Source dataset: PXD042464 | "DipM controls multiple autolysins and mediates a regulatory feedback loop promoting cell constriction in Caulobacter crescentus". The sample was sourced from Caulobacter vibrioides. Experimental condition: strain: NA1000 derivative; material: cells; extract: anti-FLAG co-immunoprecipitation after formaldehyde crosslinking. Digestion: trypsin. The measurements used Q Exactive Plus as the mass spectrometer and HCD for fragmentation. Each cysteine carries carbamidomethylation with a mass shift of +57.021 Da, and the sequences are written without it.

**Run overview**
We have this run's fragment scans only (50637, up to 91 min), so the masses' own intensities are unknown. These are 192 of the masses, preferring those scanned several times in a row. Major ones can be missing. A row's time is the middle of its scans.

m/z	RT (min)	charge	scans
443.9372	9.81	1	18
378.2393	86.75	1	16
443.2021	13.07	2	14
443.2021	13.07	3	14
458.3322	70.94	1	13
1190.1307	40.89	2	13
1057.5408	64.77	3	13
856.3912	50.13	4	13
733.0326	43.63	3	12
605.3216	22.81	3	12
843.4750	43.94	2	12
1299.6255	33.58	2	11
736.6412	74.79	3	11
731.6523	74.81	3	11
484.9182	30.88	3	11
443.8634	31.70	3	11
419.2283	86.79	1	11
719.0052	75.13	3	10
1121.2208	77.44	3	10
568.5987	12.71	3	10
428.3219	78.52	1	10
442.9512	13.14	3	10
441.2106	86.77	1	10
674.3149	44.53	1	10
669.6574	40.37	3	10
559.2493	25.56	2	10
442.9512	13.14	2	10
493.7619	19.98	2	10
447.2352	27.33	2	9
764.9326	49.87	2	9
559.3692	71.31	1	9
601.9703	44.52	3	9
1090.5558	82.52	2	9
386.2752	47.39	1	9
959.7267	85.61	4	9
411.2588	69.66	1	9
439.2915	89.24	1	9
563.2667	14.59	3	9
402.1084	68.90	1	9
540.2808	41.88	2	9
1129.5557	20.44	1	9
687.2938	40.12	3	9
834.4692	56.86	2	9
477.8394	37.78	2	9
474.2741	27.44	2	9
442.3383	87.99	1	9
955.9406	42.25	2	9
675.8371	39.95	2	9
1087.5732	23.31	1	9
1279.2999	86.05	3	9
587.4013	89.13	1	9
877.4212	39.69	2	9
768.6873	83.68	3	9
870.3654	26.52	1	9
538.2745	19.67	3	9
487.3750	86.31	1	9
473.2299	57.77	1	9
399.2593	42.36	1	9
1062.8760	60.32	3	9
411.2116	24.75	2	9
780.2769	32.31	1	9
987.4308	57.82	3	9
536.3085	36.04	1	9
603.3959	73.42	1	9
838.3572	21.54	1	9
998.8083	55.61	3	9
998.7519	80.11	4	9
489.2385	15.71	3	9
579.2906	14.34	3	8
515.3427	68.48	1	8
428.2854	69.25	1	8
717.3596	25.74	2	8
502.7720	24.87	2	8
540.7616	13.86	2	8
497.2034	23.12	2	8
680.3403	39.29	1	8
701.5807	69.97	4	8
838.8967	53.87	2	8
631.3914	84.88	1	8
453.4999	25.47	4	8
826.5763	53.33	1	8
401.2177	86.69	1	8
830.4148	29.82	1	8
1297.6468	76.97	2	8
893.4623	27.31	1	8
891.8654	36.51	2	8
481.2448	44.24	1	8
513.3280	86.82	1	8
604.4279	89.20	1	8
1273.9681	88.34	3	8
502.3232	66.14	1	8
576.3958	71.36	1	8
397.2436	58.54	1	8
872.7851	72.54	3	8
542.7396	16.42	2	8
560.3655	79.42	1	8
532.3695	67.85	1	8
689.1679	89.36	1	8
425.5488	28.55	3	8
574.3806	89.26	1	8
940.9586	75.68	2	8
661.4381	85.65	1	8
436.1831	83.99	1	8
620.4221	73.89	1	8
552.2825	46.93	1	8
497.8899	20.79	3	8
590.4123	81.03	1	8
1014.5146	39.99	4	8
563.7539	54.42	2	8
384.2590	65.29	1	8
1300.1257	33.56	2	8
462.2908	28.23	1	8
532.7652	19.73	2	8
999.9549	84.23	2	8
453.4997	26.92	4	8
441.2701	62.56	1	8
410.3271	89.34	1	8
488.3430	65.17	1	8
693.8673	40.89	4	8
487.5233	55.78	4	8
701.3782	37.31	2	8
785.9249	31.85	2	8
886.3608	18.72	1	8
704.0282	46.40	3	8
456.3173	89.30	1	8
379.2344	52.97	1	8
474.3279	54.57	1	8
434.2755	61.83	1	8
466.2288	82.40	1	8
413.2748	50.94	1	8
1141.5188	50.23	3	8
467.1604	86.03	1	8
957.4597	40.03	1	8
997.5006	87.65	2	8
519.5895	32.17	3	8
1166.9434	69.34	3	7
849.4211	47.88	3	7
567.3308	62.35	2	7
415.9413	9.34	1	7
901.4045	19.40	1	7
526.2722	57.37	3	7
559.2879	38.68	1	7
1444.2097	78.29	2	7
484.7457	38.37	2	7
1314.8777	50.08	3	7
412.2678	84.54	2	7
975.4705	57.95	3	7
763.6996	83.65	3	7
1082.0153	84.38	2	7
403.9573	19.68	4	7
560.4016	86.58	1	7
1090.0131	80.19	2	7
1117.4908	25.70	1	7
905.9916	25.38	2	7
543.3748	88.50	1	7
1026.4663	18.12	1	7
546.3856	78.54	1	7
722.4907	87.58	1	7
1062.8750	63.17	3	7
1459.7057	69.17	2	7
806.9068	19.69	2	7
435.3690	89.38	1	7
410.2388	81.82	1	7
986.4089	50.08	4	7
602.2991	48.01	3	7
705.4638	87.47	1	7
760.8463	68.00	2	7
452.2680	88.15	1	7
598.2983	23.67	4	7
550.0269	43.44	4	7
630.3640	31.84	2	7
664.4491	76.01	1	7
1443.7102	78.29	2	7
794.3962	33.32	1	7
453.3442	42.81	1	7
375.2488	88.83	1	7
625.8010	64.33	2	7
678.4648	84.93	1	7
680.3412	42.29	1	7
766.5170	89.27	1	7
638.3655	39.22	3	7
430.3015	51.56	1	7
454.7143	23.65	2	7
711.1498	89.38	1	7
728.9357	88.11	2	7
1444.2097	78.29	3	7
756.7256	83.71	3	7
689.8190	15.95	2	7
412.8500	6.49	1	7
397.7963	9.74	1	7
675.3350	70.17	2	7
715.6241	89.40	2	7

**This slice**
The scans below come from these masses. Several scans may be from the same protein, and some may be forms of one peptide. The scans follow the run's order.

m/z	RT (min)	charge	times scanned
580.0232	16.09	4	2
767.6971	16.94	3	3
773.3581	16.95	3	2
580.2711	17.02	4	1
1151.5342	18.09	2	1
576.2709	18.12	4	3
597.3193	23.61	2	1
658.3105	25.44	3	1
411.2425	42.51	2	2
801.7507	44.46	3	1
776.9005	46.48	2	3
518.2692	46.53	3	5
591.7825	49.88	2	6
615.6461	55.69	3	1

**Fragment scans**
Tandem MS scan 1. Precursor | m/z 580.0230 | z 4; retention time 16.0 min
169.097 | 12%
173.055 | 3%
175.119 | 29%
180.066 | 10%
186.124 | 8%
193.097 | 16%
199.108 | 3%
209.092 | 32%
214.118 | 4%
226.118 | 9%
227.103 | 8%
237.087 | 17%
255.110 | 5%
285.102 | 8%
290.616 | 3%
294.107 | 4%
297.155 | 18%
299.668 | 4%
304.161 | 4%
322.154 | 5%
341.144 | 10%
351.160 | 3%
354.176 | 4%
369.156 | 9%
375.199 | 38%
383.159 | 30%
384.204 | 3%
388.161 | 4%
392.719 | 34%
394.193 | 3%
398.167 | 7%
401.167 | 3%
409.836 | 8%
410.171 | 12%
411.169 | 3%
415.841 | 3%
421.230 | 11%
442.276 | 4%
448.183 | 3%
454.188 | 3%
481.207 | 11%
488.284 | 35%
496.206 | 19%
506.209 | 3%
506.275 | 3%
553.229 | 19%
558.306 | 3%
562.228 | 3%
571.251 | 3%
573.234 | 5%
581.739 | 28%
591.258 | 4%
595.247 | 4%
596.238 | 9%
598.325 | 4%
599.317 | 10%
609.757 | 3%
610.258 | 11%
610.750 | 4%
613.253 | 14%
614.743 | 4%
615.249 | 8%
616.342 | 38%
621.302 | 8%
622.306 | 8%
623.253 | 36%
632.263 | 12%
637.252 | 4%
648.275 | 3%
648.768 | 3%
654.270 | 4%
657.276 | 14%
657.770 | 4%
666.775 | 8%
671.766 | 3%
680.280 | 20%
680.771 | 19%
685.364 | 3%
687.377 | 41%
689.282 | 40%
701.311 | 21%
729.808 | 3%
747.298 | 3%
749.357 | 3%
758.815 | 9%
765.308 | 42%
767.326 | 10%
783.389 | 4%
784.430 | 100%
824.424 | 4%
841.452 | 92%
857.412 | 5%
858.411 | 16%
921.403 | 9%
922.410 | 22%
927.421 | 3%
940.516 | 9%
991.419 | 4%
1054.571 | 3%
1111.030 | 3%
Peptide call: HM[Oxidation]TGHGQPENGTNVGPAQIAER
Assignment confidence: near certain
Peaks accounted for: 169.097: int. PA; 175.119: y1; 186.124: int. NV-CO; 199.108: int. PE-CO; 209.092: int. PE-H2O; 214.118: int. NV; 226.118: int. QP; 227.103: int. PE; 285.102: b2; 290.616: b5 2+; 297.155: int. PAQ; 299.668: y5-H2O 2+; 304.161: y2; 322.154: b3-CH4SO; 341.144: int. PEN; 354.176: int. GPAQ; 369.156: b10 3+; 375.199: y3; 383.159: b7 2+; 384.204: y7-NH3 2+; 388.161: b11 3+; 392.719: y7 2+; 398.167: int. PENG; 421.230: y8 2+; 488.284: y4; 496.206: b9 2+; 553.229: b10 2+; 581.739: b11 2+; 598.325: y5-H2O; 599.317: y5-NH3; 616.342: y5; 623.253: b12-H2O 2+; 632.263: b12 2+; 637.252: b6; 680.280: b13-H2O 2+; 680.771: b13-NH3 2+; 687.377: y6; 689.282: b13 2+; 701.311: b7-CH4SO; 729.808: b14-H2O 2+; 747.298: b7-H2O; 758.815: b15-NH3 2+; 765.308: b7; 767.326: b15 2+; 784.430: y7; 824.424: y8-NH3; 841.452: y8; 940.516: y9; 1054.571: y10

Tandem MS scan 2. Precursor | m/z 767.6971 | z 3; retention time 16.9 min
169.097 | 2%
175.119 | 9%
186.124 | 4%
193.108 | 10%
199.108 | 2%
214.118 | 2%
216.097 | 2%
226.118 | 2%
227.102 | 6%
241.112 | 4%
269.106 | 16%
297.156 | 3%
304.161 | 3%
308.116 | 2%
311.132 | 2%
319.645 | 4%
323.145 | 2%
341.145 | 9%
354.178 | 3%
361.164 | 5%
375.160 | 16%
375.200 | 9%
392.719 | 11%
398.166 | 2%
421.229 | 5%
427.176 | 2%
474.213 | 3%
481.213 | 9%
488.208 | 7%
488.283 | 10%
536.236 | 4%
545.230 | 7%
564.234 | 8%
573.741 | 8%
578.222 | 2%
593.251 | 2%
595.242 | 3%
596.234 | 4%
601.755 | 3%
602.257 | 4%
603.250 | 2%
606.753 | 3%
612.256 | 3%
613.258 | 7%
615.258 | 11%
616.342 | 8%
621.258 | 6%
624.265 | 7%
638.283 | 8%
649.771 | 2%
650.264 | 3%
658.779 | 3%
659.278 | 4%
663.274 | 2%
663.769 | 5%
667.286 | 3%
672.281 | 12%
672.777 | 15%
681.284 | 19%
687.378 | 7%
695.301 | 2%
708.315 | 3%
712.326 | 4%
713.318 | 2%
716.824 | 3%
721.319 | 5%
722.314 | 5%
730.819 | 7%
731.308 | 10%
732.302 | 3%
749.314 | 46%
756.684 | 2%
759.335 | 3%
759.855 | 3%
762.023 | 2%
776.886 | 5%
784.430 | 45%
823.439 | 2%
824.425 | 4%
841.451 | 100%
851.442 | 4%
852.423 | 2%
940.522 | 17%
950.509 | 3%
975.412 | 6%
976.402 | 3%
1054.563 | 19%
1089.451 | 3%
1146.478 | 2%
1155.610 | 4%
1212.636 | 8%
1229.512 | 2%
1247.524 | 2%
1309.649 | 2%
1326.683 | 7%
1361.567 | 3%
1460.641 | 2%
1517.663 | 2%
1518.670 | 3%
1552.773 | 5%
Relative to scan 1, this peptide measures about 15.99 Da lighter. Shared peaks include scan 1's y5, y6, y7, y7 2+, y8, y8 2+, y9 and y10. Moved by the same mass, divided by the ion's charge: scan 1's b2 to 269.106, b6 to 621.258, b7 to 749.314, b7 2+ to 375.160, b9 2+ to 488.208.
Peptide call: HMTGHGQPENGTNVGPAQIAER
Assignment confidence: near certain
Peaks accounted for: 169.097: int. PA; 175.119: y1; 186.124: int. NV-CO; 199.108: int. PE-CO; 214.118: int. NV; 216.097: int. TN; 226.118: int. QP; 227.102: int. PE; 241.112: a2; 269.106: b2; 297.156: int. PAQ; 304.161: y2; 311.132: b6 2+; 323.145: int. HGQ; 341.145: int. PEN; 354.178: int. GPAQ; 375.160: b7 2+; 375.200: y3; 392.719: y7 2+; 398.166: int. PENG; 421.229: y8 2+; 427.176: b4; 488.208: b9 2+; 488.283: y4; 536.236: a5; 545.230: b10 2+; 564.234: b5; 573.741: b11 2+; 603.250: b6-H2O; 613.258: int. PENGTN; 615.258: b12-H2O 2+; 616.342: y5; 621.258: b6; 624.265: b12 2+; 672.281: b13-H2O 2+; 672.777: b13-NH3 2+; 681.284: b13 2+; 687.378: y6; 721.319: a7; 722.314: b14-NH3 2+; 730.819: b14 2+; 731.308: b7-H2O; 749.314: b7; 759.335: b15 2+; 762.023: p-NH3 3+; 776.886: y15 2+; 784.430: y7; 823.439: y8-H2O; 824.425: y8-NH3; 841.451: y8; 940.522: y9; 975.412: b9; 1054.563: y10; 1089.451: b10; 1146.478: b11; 1155.610: y11; 1212.636: y12; 1229.512: b12-H2O; 1247.524: b12; 1309.649: y13-NH3; 1326.683: y13; 1361.567: b13; 1460.641: b14; 1517.663: b15; 1518.670: b15 13C; 1552.773: y15

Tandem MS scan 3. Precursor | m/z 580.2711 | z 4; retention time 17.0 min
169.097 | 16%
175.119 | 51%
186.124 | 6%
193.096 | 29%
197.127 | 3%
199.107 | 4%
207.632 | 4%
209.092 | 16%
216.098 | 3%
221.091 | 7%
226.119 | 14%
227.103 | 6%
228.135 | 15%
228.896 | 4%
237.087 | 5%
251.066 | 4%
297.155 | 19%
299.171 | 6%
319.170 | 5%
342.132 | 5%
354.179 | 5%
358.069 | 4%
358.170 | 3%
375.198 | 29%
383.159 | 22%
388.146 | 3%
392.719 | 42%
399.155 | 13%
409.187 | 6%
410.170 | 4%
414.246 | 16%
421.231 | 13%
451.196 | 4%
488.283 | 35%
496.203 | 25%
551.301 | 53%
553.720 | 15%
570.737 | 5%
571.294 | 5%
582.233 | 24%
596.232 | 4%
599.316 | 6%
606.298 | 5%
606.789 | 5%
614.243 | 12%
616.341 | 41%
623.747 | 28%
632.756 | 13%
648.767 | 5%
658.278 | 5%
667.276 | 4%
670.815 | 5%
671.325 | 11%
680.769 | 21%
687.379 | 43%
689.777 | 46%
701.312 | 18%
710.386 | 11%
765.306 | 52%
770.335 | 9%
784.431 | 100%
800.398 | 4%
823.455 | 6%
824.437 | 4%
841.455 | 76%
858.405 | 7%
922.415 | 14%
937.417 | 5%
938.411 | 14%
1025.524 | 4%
Compared with scan 1, this peptide measures about 0.99 Da heavier. Shared peaks include scan 1's y3, y4, y5, y6, y7, y7 2+, y8 and y8 2+. Shifted by that mass, divided by the ion's charge: scan 1's b10 2+ to 553.720, b11 2+ to 582.233, b12 2+ to 632.756, b13 2+ to 689.777.
Peptide call: HM[Oxidation]TGHGQPEN[Deamidated]GTNVGPAQIAER
Assignment confidence: likely
Other candidates: HMTGH[Oxidation]GQPEN[Deamidated]GTNVGPAQIAER [long shot]; H[Oxidation]MTGHGQPEN[Deamidated]GTNVGPAQIAER [long shot]
Fragments explained for the first candidate: 169.097: int. PA; 175.119: y1; 199.107: int. PE-CO; 209.092: int. PE-H2O; 216.098: int. TN; 226.119: int. QP; 227.103: int. PE; 297.155: int. PAQ; 342.132: int. PEN[Deamidated]; 354.179: int. GPAQ; 358.170: y3-NH3; 375.198: y3; 383.159: b7 2+; 388.146: int. N[Deamidated]GTN; 392.719: y7 2+; 399.155: int. PEN[Deamidated]G; 421.231: y8 2+; 488.283: y4; 496.203: b9 2+; 553.720: b10 2+; 582.233: b11 2+; 599.316: y5-NH3; 614.243: int. PEN[Deamidated]GTN; 616.341: y5; 623.747: b12-H2O 2+; 632.756: b12 2+; 680.769: b13-H2O 2+; 687.379: y6; 689.777: b13 2+; 701.312: b7-CH4SO; 765.306: b7; 784.431: y7; 841.455: y8

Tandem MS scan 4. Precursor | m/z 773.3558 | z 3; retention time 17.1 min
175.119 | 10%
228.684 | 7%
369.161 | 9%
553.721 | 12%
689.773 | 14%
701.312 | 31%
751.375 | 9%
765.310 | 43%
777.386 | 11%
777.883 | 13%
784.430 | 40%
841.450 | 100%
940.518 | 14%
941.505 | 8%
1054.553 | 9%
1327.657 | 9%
Relative to scan 1, this peptide measures about 0.98 Da heavier. Shared peaks include scan 1's b7, y1, y7, y8, y9 and y10. Shifted by that mass, divided by the ion's charge: scan 1's b10 2+ to 553.721, b13 2+ to 689.773.
Peptide call: HM[Oxidation]TGHGQPEN[Deamidated]GTNVGPAQIAER
Assignment confidence: likely
Other candidates: HMTGH[Oxidation]GQPEN[Deamidated]GTNVGPAQIAER [long shot]; H[Oxidation]MTGHGQPEN[Deamidated]GTNVGPAQIAER [long shot]
Fragments explained for the first candidate: 175.119: y1; 553.721: b10 2+; 689.773: b13 2+; 701.312: b7-CH4SO; 765.310: b7; 777.386: y15 2+; 777.883: y15 2+ 13C; 784.430: y7; 841.450: y8; 940.518: y9; 1054.553: y10; 1327.657: y13

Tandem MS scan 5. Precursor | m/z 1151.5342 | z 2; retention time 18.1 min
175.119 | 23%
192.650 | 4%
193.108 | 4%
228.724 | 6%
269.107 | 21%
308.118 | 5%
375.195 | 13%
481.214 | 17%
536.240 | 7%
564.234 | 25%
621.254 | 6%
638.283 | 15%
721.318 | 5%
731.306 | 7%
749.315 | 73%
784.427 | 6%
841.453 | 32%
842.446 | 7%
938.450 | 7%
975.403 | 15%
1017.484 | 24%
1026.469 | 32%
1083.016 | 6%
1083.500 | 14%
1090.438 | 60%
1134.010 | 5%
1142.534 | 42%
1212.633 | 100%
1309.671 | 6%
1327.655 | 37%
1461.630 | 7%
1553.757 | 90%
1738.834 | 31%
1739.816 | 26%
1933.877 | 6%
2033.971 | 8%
Compared with scan 2, the neutral mass is about 0.98 Da heavier. Shared peaks include scan 2's b6, b7, b9, y1, y3, y7, y8 and y12. Moved by the same mass, divided by the ion's charge: that scan's b10 to 1090.438, b14 to 1461.630, b14 2+ to 731.306, y13 to 1327.655, y15 to 1553.757.
Peptide call: HMTGHGQPEN[Deamidated]GTNVGPAQIAER
Assignment confidence: near certain
Peaks accounted for: 175.119: y1; 269.107: b2; 375.195: y3; 536.240: a5; 564.234: b5; 621.254: b6; 721.318: a7; 731.306: b14 2+; 749.315: b7; 784.427: y7; 841.453: y8; 938.450: y18 2+; 975.403: b9; 1017.484: y20 2+; 1083.016: y21 2+; 1090.438: b10; 1142.534: p-H2O 2+; 1212.633: y12; 1327.655: y13; 1461.630: b14; 1553.757: y15; 1738.834: y17; 2033.971: y20

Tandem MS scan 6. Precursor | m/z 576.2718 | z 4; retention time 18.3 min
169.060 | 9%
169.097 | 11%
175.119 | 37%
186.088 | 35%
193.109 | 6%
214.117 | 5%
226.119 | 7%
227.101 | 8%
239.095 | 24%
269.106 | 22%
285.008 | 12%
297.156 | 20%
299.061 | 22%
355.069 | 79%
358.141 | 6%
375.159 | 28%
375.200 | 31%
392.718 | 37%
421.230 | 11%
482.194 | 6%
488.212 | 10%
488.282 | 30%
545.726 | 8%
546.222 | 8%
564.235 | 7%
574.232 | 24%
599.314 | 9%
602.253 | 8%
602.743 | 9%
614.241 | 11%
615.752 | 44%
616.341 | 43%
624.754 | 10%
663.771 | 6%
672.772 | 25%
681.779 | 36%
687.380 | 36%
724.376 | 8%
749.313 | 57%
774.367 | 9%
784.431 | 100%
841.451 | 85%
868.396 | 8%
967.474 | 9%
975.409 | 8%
The same neutral mass as scan 5, in a different charge state and at about the same time. The peaks in common include that scan's b2, b5, b7, b9, y1, y3, y7 and y8.
Peptide call: HMTGHGQPEN[Deamidated]GTNVGPAQIAER
Assignment confidence: very likely
Peaks accounted for: 169.097: int. PA; 175.119: y1; 186.088: int. GQ; 214.117: int. NV; 226.119: int. QP; 227.101: int. PE; 269.106: b2; 297.156: int. PAQ; 375.159: b7 2+; 375.200: y3; 392.718: y7 2+; 421.230: y8 2+; 488.212: b9 2+; 488.282: y4; 545.726: b10 2+; 546.222: b5-H2O; 564.235: b5; 574.232: b11 2+; 599.314: y5-NH3; 614.241: int. PEN[Deamidated]GTN; 615.752: b12-H2O 2+; 616.341: y5; 624.754: b12 2+; 672.772: b13-H2O 2+; 681.779: b13 2+; 687.380: y6; 749.313: b7; 784.431: y7; 841.451: y8; 975.409: b9

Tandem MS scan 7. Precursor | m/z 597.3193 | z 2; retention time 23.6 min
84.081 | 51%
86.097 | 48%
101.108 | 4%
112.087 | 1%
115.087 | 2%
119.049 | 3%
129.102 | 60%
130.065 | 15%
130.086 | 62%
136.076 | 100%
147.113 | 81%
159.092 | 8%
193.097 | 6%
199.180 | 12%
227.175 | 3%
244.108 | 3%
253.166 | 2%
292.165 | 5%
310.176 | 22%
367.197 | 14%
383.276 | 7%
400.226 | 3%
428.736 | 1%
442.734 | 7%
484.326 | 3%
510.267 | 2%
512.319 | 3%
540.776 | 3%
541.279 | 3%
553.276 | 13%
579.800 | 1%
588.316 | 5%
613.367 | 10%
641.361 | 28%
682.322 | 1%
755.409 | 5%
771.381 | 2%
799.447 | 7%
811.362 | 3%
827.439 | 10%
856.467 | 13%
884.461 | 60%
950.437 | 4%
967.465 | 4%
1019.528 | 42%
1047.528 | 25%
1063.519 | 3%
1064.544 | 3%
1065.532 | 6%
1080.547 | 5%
Peptide call: ILREEWGYK
Assignment confidence: near certain
Peaks accounted for: 84.081: immonium K-NH3; 86.097: immonium L/I; 101.108: immonium K; 112.087: immonium R-NH3; 129.102: y1-H2O; 130.086: y1-NH3; 136.076: immonium Y; 147.113: y1; 159.092: immonium W; 199.180: a2; 227.175: b2; 244.108: int. WG; 292.165: y2-H2O; 310.176: y2; 367.197: y3; 383.276: b3; 442.734: b7 2+; 484.326: a4; 512.319: b4; 540.776: y8 2+; 541.279: y8 2+ 13C; 553.276: y4; 588.316: p-H2O 2+; 613.367: a5; 641.361: b5; 682.322: y5; 799.447: a6; 811.362: y6; 827.439: b6; 856.467: a7; 884.461: b7; 950.437: y7-NH3; 967.465: y7; 1019.528: a8; 1047.528: b8; 1063.519: y8-NH3; 1080.547: y8

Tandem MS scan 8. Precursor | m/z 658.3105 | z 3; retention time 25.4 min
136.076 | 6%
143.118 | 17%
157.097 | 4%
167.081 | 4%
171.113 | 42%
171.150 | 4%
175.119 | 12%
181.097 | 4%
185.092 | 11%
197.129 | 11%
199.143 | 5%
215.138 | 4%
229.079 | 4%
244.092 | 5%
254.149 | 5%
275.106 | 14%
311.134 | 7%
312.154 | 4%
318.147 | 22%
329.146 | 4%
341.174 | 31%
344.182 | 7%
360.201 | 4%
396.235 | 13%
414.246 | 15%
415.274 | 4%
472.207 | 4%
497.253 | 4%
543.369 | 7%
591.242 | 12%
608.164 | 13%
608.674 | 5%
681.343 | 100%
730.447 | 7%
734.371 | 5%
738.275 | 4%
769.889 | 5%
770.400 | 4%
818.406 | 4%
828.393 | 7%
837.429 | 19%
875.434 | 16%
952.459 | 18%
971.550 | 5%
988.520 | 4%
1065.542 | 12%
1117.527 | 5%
Peptide call: AVM[Oxidation]PSYNEIDGVPSHANR
Assignment confidence: near certain
Peaks accounted for: 136.076: immonium Y; 143.118: a2; 157.097: int. GV; 167.081: int. PS-H2O; 171.113: b2; 175.119: y1; 185.092: int. PS; 197.129: int. VP; 244.092: int. NE; 254.149: b3-CH4SO; 318.147: b3; 341.174: y6 2+; 360.201: y3; 472.207: int. NEID; 497.253: y4; 591.242: int. PSYNE; 681.343: y6; 828.393: y15 2+; 837.429: y8; 952.459: y9; 1065.542: y10

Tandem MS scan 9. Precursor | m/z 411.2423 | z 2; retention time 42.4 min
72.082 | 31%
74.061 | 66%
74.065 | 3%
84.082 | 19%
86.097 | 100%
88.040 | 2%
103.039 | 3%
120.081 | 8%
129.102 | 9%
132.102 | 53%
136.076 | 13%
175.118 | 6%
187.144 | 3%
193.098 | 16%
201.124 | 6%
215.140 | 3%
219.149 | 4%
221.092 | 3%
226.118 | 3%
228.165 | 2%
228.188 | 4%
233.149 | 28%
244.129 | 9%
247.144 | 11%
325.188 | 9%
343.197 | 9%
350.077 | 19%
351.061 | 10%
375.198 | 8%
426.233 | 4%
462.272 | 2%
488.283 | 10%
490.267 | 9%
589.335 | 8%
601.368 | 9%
Peptide call: DKVFVTL
Assignment confidence: near certain
Peaks accounted for: 72.082: immonium V; 74.061: immonium T; 84.082: immonium K-NH3; 86.097: immonium L/I; 88.040: a1; 120.081: immonium F; 132.102: y1; 201.124: int. VT; 215.140: y2-H2O; 219.149: int. VF-CO; 226.118: b2-H2O; 233.149: y2; 244.129: b2; 247.144: int. VF; 325.188: b3-H2O; 343.197: b3; 462.272: a4; 490.267: b4; 589.335: b5

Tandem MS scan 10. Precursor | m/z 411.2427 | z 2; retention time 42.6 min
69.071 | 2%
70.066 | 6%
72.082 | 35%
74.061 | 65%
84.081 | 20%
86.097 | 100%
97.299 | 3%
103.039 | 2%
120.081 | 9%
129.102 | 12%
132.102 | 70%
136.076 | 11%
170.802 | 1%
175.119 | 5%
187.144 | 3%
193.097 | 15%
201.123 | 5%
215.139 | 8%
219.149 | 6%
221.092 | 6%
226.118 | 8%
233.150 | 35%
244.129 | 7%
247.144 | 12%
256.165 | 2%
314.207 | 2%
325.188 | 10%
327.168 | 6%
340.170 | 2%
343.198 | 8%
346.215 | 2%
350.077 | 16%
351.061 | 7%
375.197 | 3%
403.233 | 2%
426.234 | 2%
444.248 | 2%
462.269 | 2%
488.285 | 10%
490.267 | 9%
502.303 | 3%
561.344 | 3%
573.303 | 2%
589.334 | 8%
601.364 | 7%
Same precursor as scan 9 and at about the same time. The peaks in common include that scan's b2, b3, b4, b5, y1 and y2.
Peptide call: DKVFVTL
Assignment confidence: very likely
Peaks accounted for: 72.082: immonium V; 74.061: immonium T; 84.081: immonium K-NH3; 86.097: immonium L/I; 120.081: immonium F; 132.102: y1; 201.123: int. VT; 215.139: y2-H2O; 219.149: int. VF-CO; 226.118: b2-H2O; 233.150: y2; 244.129: b2; 247.144: int. VF; 314.207: y3-H2O; 325.188: b3-H2O; 343.198: b3; 346.215: int. VFV; 462.269: a4; 490.267: b4; 589.334: b5

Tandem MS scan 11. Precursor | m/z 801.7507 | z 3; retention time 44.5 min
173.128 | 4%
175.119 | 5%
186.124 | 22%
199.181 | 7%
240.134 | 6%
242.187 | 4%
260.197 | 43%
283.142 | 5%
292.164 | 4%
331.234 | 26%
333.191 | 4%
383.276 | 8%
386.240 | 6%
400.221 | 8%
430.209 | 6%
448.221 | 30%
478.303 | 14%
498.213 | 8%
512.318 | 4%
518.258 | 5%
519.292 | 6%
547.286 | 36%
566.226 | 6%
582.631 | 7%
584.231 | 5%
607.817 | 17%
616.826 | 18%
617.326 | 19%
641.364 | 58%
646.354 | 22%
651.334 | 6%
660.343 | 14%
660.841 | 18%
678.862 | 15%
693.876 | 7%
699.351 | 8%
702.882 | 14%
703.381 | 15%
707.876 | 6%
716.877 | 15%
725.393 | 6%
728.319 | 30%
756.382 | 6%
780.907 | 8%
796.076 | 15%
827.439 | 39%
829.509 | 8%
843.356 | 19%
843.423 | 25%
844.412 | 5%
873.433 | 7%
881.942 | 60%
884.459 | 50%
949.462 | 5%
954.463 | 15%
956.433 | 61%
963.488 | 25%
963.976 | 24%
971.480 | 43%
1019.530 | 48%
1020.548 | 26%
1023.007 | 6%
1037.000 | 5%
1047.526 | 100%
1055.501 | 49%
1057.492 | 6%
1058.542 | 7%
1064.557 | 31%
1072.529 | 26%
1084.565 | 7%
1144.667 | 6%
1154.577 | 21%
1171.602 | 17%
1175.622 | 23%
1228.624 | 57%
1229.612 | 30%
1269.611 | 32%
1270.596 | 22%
Against scan 7, the neutral mass is about 1209.61 Da heavier. Shared peaks include that scan's b3, b4, b5, b6, b7 and b8.
Peptide call: ILREEWGYKGSIQSDYFAIK
Assignment confidence: near certain
Peaks accounted for: 186.124: int. KG; 199.181: a2; 242.187: y2-H2O; 260.197: y2; 292.164: int. YK; 331.234: y3; 383.276: b3; 386.240: int. KGSI; 478.303: y4; 512.318: b4; 607.817: b10-H2O 2+; 616.826: b10 2+; 617.326: b10 2+ 13C; 641.364: b5; 651.334: b11-H2O 2+; 660.343: b11 2+; 660.841: b11 2+ 13C; 678.862: y12 2+; 707.876: b12-H2O 2+; 716.877: b12 2+; 756.382: y6; 780.907: b13 2+; 796.076: p-NH3 3+; 827.439: b6; 843.423: y7; 873.433: b15-NH3 2+; 881.942: b15 2+; 884.459: b7; 954.463: y8-NH3; 971.480: y8; 1019.530: a8; 1037.000: b17 2+; 1047.526: b8; 1072.529: b18 2+; 1084.565: y9; 1154.577: y10-NH3; 1171.602: y10; 1175.622: b9; 1228.624: y11

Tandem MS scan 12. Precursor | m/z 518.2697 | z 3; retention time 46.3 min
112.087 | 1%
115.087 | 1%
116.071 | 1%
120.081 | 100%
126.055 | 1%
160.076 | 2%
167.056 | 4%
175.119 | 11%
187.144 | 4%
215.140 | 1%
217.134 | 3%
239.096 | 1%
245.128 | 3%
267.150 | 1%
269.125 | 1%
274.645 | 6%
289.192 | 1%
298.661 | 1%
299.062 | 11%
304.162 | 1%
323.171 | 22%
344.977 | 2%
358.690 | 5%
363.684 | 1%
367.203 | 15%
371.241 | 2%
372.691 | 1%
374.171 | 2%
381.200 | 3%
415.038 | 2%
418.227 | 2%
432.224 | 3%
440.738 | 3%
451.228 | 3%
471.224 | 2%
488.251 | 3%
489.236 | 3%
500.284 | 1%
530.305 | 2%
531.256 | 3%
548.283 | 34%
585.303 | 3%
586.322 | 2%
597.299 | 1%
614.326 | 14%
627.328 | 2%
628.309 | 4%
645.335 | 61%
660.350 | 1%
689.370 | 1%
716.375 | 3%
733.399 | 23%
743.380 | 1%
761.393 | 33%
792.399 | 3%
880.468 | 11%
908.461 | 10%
Peptide call: TLRENFFPPFER
Assignment confidence: near certain
Peaks accounted for: 112.087: immonium R-NH3; 120.081: immonium F; 175.119: y1; 187.144: a2; 215.140: b2; 217.134: int. FP-CO; 245.128: int. FP; 274.645: y4 2+; 298.661: b5-H2O 2+; 304.162: y2; 323.171: y5 2+; 371.241: b3; 372.691: b6-NH3 2+; 374.171: int. PFE; 381.200: b6 2+; 451.228: y3; 471.224: int. PPFE; 500.284: b4; 531.256: y4-NH3; 548.283: y4; 597.299: b5-NH3; 614.326: b5; 627.328: y5-H2O; 628.309: y5-NH3; 645.335: y5; 733.399: a6; 743.380: b6-H2O; 761.393: b6; 792.399: y6; 880.468: a7; 908.461: b7

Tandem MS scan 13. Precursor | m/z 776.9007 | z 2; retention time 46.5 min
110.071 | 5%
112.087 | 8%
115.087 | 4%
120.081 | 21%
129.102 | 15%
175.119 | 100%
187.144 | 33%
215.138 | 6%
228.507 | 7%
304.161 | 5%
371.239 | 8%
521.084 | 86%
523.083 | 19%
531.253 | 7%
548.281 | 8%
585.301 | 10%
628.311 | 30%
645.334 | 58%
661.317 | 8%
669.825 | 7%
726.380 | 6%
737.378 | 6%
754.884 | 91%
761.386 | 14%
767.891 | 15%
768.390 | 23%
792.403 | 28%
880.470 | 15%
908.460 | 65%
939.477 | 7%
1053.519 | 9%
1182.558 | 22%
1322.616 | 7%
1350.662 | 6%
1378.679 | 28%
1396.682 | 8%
The same neutral mass as scan 12, at another charge and at about the same time. The peaks in common include that scan's b3, b6, b7, y1, y2, y4, y5 and y6.
Peptide call: TLRENFFPPFER
Assignment confidence: near certain
Peaks accounted for: 112.087: immonium R-NH3; 120.081: immonium F; 175.119: y1; 187.144: a2; 215.138: b2; 304.161: y2; 371.239: b3; 531.253: y4-NH3; 548.281: y4; 628.311: y5-NH3; 645.334: y5; 661.317: y10-NH3 2+; 669.825: y10 2+; 726.380: y11 2+; 761.386: b6; 767.891: p-H2O 2+; 768.390: p-NH3 2+; 792.403: y6; 880.470: a7; 908.460: b7; 939.477: y7; 1053.519: y8; 1182.558: y9; 1378.679: b11

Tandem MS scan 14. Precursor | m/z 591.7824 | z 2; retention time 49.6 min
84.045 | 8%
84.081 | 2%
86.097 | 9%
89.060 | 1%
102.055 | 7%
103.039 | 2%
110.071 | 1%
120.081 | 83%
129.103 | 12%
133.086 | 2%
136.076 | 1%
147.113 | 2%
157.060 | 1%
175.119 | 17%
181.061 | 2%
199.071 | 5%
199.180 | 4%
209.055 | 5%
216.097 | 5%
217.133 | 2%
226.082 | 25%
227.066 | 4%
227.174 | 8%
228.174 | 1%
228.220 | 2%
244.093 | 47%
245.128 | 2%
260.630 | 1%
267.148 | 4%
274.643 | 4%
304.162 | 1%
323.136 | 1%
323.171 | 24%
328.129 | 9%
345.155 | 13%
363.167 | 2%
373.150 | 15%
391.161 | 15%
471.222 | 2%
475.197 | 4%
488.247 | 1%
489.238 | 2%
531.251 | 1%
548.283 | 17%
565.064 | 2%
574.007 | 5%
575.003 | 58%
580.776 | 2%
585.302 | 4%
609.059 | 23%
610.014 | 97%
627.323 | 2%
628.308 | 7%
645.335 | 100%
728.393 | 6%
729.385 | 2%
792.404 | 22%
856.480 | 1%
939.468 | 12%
Against scan 13, this peptide measures about 370.24 Da lighter. Recurring here: scan 13's y1, y2, y4, y5, y6 and y7.
Peptide call: ENFFPPFER
Assignment confidence: near certain
Peaks accounted for: 84.045: immonium E-H2O; 102.055: a1; 120.081: immonium F; 175.119: y1; 216.097: a2; 217.133: int. FP-CO; 226.082: b2-H2O; 227.066: b2-NH3; 244.093: b2; 245.128: int. FP; 274.643: y4 2+; 304.162: y2; 323.171: y5 2+; 363.167: a3; 373.150: b3-H2O; 391.161: b3; 471.222: int. PPFE; 531.251: y4-NH3; 548.283: y4; 627.323: y5-H2O; 628.308: y5-NH3; 645.335: y5; 792.404: y6; 939.468: y7

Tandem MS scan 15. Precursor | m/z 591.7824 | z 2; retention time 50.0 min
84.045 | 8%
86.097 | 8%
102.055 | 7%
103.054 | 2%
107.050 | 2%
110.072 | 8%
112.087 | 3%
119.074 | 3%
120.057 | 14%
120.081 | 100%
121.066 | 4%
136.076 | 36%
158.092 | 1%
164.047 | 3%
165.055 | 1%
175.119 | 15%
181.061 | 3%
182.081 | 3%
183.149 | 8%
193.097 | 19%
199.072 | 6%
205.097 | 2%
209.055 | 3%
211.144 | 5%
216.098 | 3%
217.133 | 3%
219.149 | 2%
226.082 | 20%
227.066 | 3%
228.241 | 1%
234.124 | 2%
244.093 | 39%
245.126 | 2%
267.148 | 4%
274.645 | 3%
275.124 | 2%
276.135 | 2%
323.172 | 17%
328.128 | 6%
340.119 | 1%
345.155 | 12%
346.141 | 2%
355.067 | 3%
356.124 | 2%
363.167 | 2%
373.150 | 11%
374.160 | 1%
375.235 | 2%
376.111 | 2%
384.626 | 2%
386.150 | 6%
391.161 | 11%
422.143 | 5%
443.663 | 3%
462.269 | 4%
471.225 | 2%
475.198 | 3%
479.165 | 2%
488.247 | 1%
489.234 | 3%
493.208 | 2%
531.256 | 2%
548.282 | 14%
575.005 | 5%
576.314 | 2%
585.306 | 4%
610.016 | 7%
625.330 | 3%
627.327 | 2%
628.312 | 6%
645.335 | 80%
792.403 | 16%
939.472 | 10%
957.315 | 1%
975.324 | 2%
The same precursor as scan 14 and at about the same time. The peaks in common include that scan's b3, y1, y4, y4 2+, y5, y5 2+, y6 and y7.
Peptide call: ENFFPPFER
Assignment confidence: near certain
Peaks accounted for: 84.045: immonium E-H2O; 102.055: a1; 112.087: immonium R-NH3; 120.081: immonium F; 158.092: y1-NH3; 175.119: y1; 216.098: a2; 217.133: int. FP-CO; 226.082: b2-H2O; 227.066: b2-NH3; 244.093: b2; 245.126: int. FP; 274.645: y4 2+; 323.172: y5 2+; 363.167: a3; 373.150: b3-H2O; 391.161: b3; 471.225: int. PPFE; 531.256: y4-NH3; 548.282: y4; 627.327: y5-H2O; 628.312: y5-NH3; 645.335: y5; 792.403: y6; 939.472: y7

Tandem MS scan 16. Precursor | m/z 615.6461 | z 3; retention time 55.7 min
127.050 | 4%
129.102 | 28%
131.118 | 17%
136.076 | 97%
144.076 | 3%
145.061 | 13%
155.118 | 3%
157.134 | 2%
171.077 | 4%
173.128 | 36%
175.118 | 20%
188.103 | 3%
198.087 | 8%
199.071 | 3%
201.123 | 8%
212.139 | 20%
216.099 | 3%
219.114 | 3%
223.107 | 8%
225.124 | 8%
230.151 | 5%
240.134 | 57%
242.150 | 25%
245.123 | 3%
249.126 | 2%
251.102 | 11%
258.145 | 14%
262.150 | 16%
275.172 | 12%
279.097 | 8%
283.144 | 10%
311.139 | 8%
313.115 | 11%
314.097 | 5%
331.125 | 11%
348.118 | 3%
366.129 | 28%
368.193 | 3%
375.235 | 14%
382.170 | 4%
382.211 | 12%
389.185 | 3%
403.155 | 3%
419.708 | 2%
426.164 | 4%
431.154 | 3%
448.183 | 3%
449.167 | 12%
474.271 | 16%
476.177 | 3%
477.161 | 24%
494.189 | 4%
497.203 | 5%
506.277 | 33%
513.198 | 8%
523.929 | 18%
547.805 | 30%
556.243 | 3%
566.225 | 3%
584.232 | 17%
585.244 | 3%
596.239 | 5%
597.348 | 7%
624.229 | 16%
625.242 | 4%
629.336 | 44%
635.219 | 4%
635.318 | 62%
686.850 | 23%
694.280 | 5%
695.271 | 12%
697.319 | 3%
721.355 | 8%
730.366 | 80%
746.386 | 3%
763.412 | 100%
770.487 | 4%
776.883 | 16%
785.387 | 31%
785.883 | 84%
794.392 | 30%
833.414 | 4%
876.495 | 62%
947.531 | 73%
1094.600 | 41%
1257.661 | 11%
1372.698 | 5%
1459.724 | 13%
Peptide call: GSIQSDYFAIKEMISR
Assignment confidence: near certain
Peaks accounted for: 127.050: b2-H2O; 136.076: immonium Y; 145.061: b2; 173.128: int. SI-CO; 175.118: y1; 188.103: int. QS-CO; 198.087: int. QS-H2O; 201.123: int. SI; 216.099: int. QS; 219.114: int. FA; 230.151: a3; 240.134: b3-H2O; 242.150: int. IQ; 245.123: y2-NH3; 251.102: int. DY-CO; 258.145: b3; 262.150: y2; 279.097: int. DY; 283.144: int. YF-CO; 311.139: int. YF; 313.115: int. QSD-H2O; 331.125: int. QSD; 348.118: int. SDY-H2O; 366.129: int. SDY; 368.193: b4-H2O; 375.235: y3; 382.211: y6 2+; 389.185: int. KEM; 426.164: int. DYF; 474.271: y8 2+; 494.189: int. QSDY; 497.203: int. DYFA; 506.277: y4; 513.198: int. SDYF; 547.805: y9 2+; 629.336: y10 2+; 635.318: y5; 686.850: y11 2+; 721.355: y12-H2O 2+; 730.366: y12 2+; 746.386: y6-NH3; 763.412: y6; 785.387: y13-H2O 2+; 785.883: y13-NH3 2+; 794.392: y13 2+; 876.495: y7; 947.531: y8; 1094.600: y9; 1257.661: y10; 1372.698: y11; 1459.724: y12

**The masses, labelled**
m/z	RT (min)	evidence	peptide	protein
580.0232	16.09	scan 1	HM[Oxidation]TGHGQPENGTNVGPAQIAER	beta-glucosidase (A0A0H3CBJ4)
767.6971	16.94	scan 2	HMTGHGQPENGTNVGPAQIAER	beta-glucosidase (A0A0H3CBJ4)
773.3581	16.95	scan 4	HM[Oxidation]TGHGQPEN[Deamidated]GTNVGPAQIAER (site uncertain)	beta-glucosidase (A0A0H3CBJ4)
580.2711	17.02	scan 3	HM[Oxidation]TGHGQPEN[Deamidated]GTNVGPAQIAER (site uncertain)	beta-glucosidase (A0A0H3CBJ4)
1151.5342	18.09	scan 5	HMTGHGQPEN[Deamidated]GTNVGPAQIAER	beta-glucosidase (A0A0H3CBJ4)
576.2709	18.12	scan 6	HMTGHGQPEN[Deamidated]GTNVGPAQIAER	beta-glucosidase (A0A0H3CBJ4)
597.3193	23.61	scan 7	ILREEWGYK	beta-glucosidase (A0A0H3CBJ4)
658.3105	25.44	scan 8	AVM[Oxidation]PSYNEIDGVPSHANR	beta-glucosidase (A0A0H3CBJ4)
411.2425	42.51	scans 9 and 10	DKVFVTL	beta-glucosidase (A0A0H3CBJ4)
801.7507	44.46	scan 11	ILREEWGYKGSIQSDYFAIK	beta-glucosidase (A0A0H3CBJ4)
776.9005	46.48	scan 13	TLRENFFPPFER	beta-glucosidase (A0A0H3CBJ4)
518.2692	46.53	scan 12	TLRENFFPPFER	beta-glucosidase (A0A0H3CBJ4)
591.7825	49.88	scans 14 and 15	ENFFPPFER	beta-glucosidase (A0A0H3CBJ4)
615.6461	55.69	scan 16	GSIQSDYFAIKEMISR	beta-glucosidase (A0A0H3CBJ4)

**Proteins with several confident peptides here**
- Scans 1, 2, 3, 4, 5, 6, 7, 8, 9, 10, 11, 12, 13, 14, 15 and 16: 8 peptides of beta-glucosidase (CCNA_03149, A0A0H3CBJ4). These scans cover residues 256-262, 264-297, 306-323 and 329-353 of its 806 residues.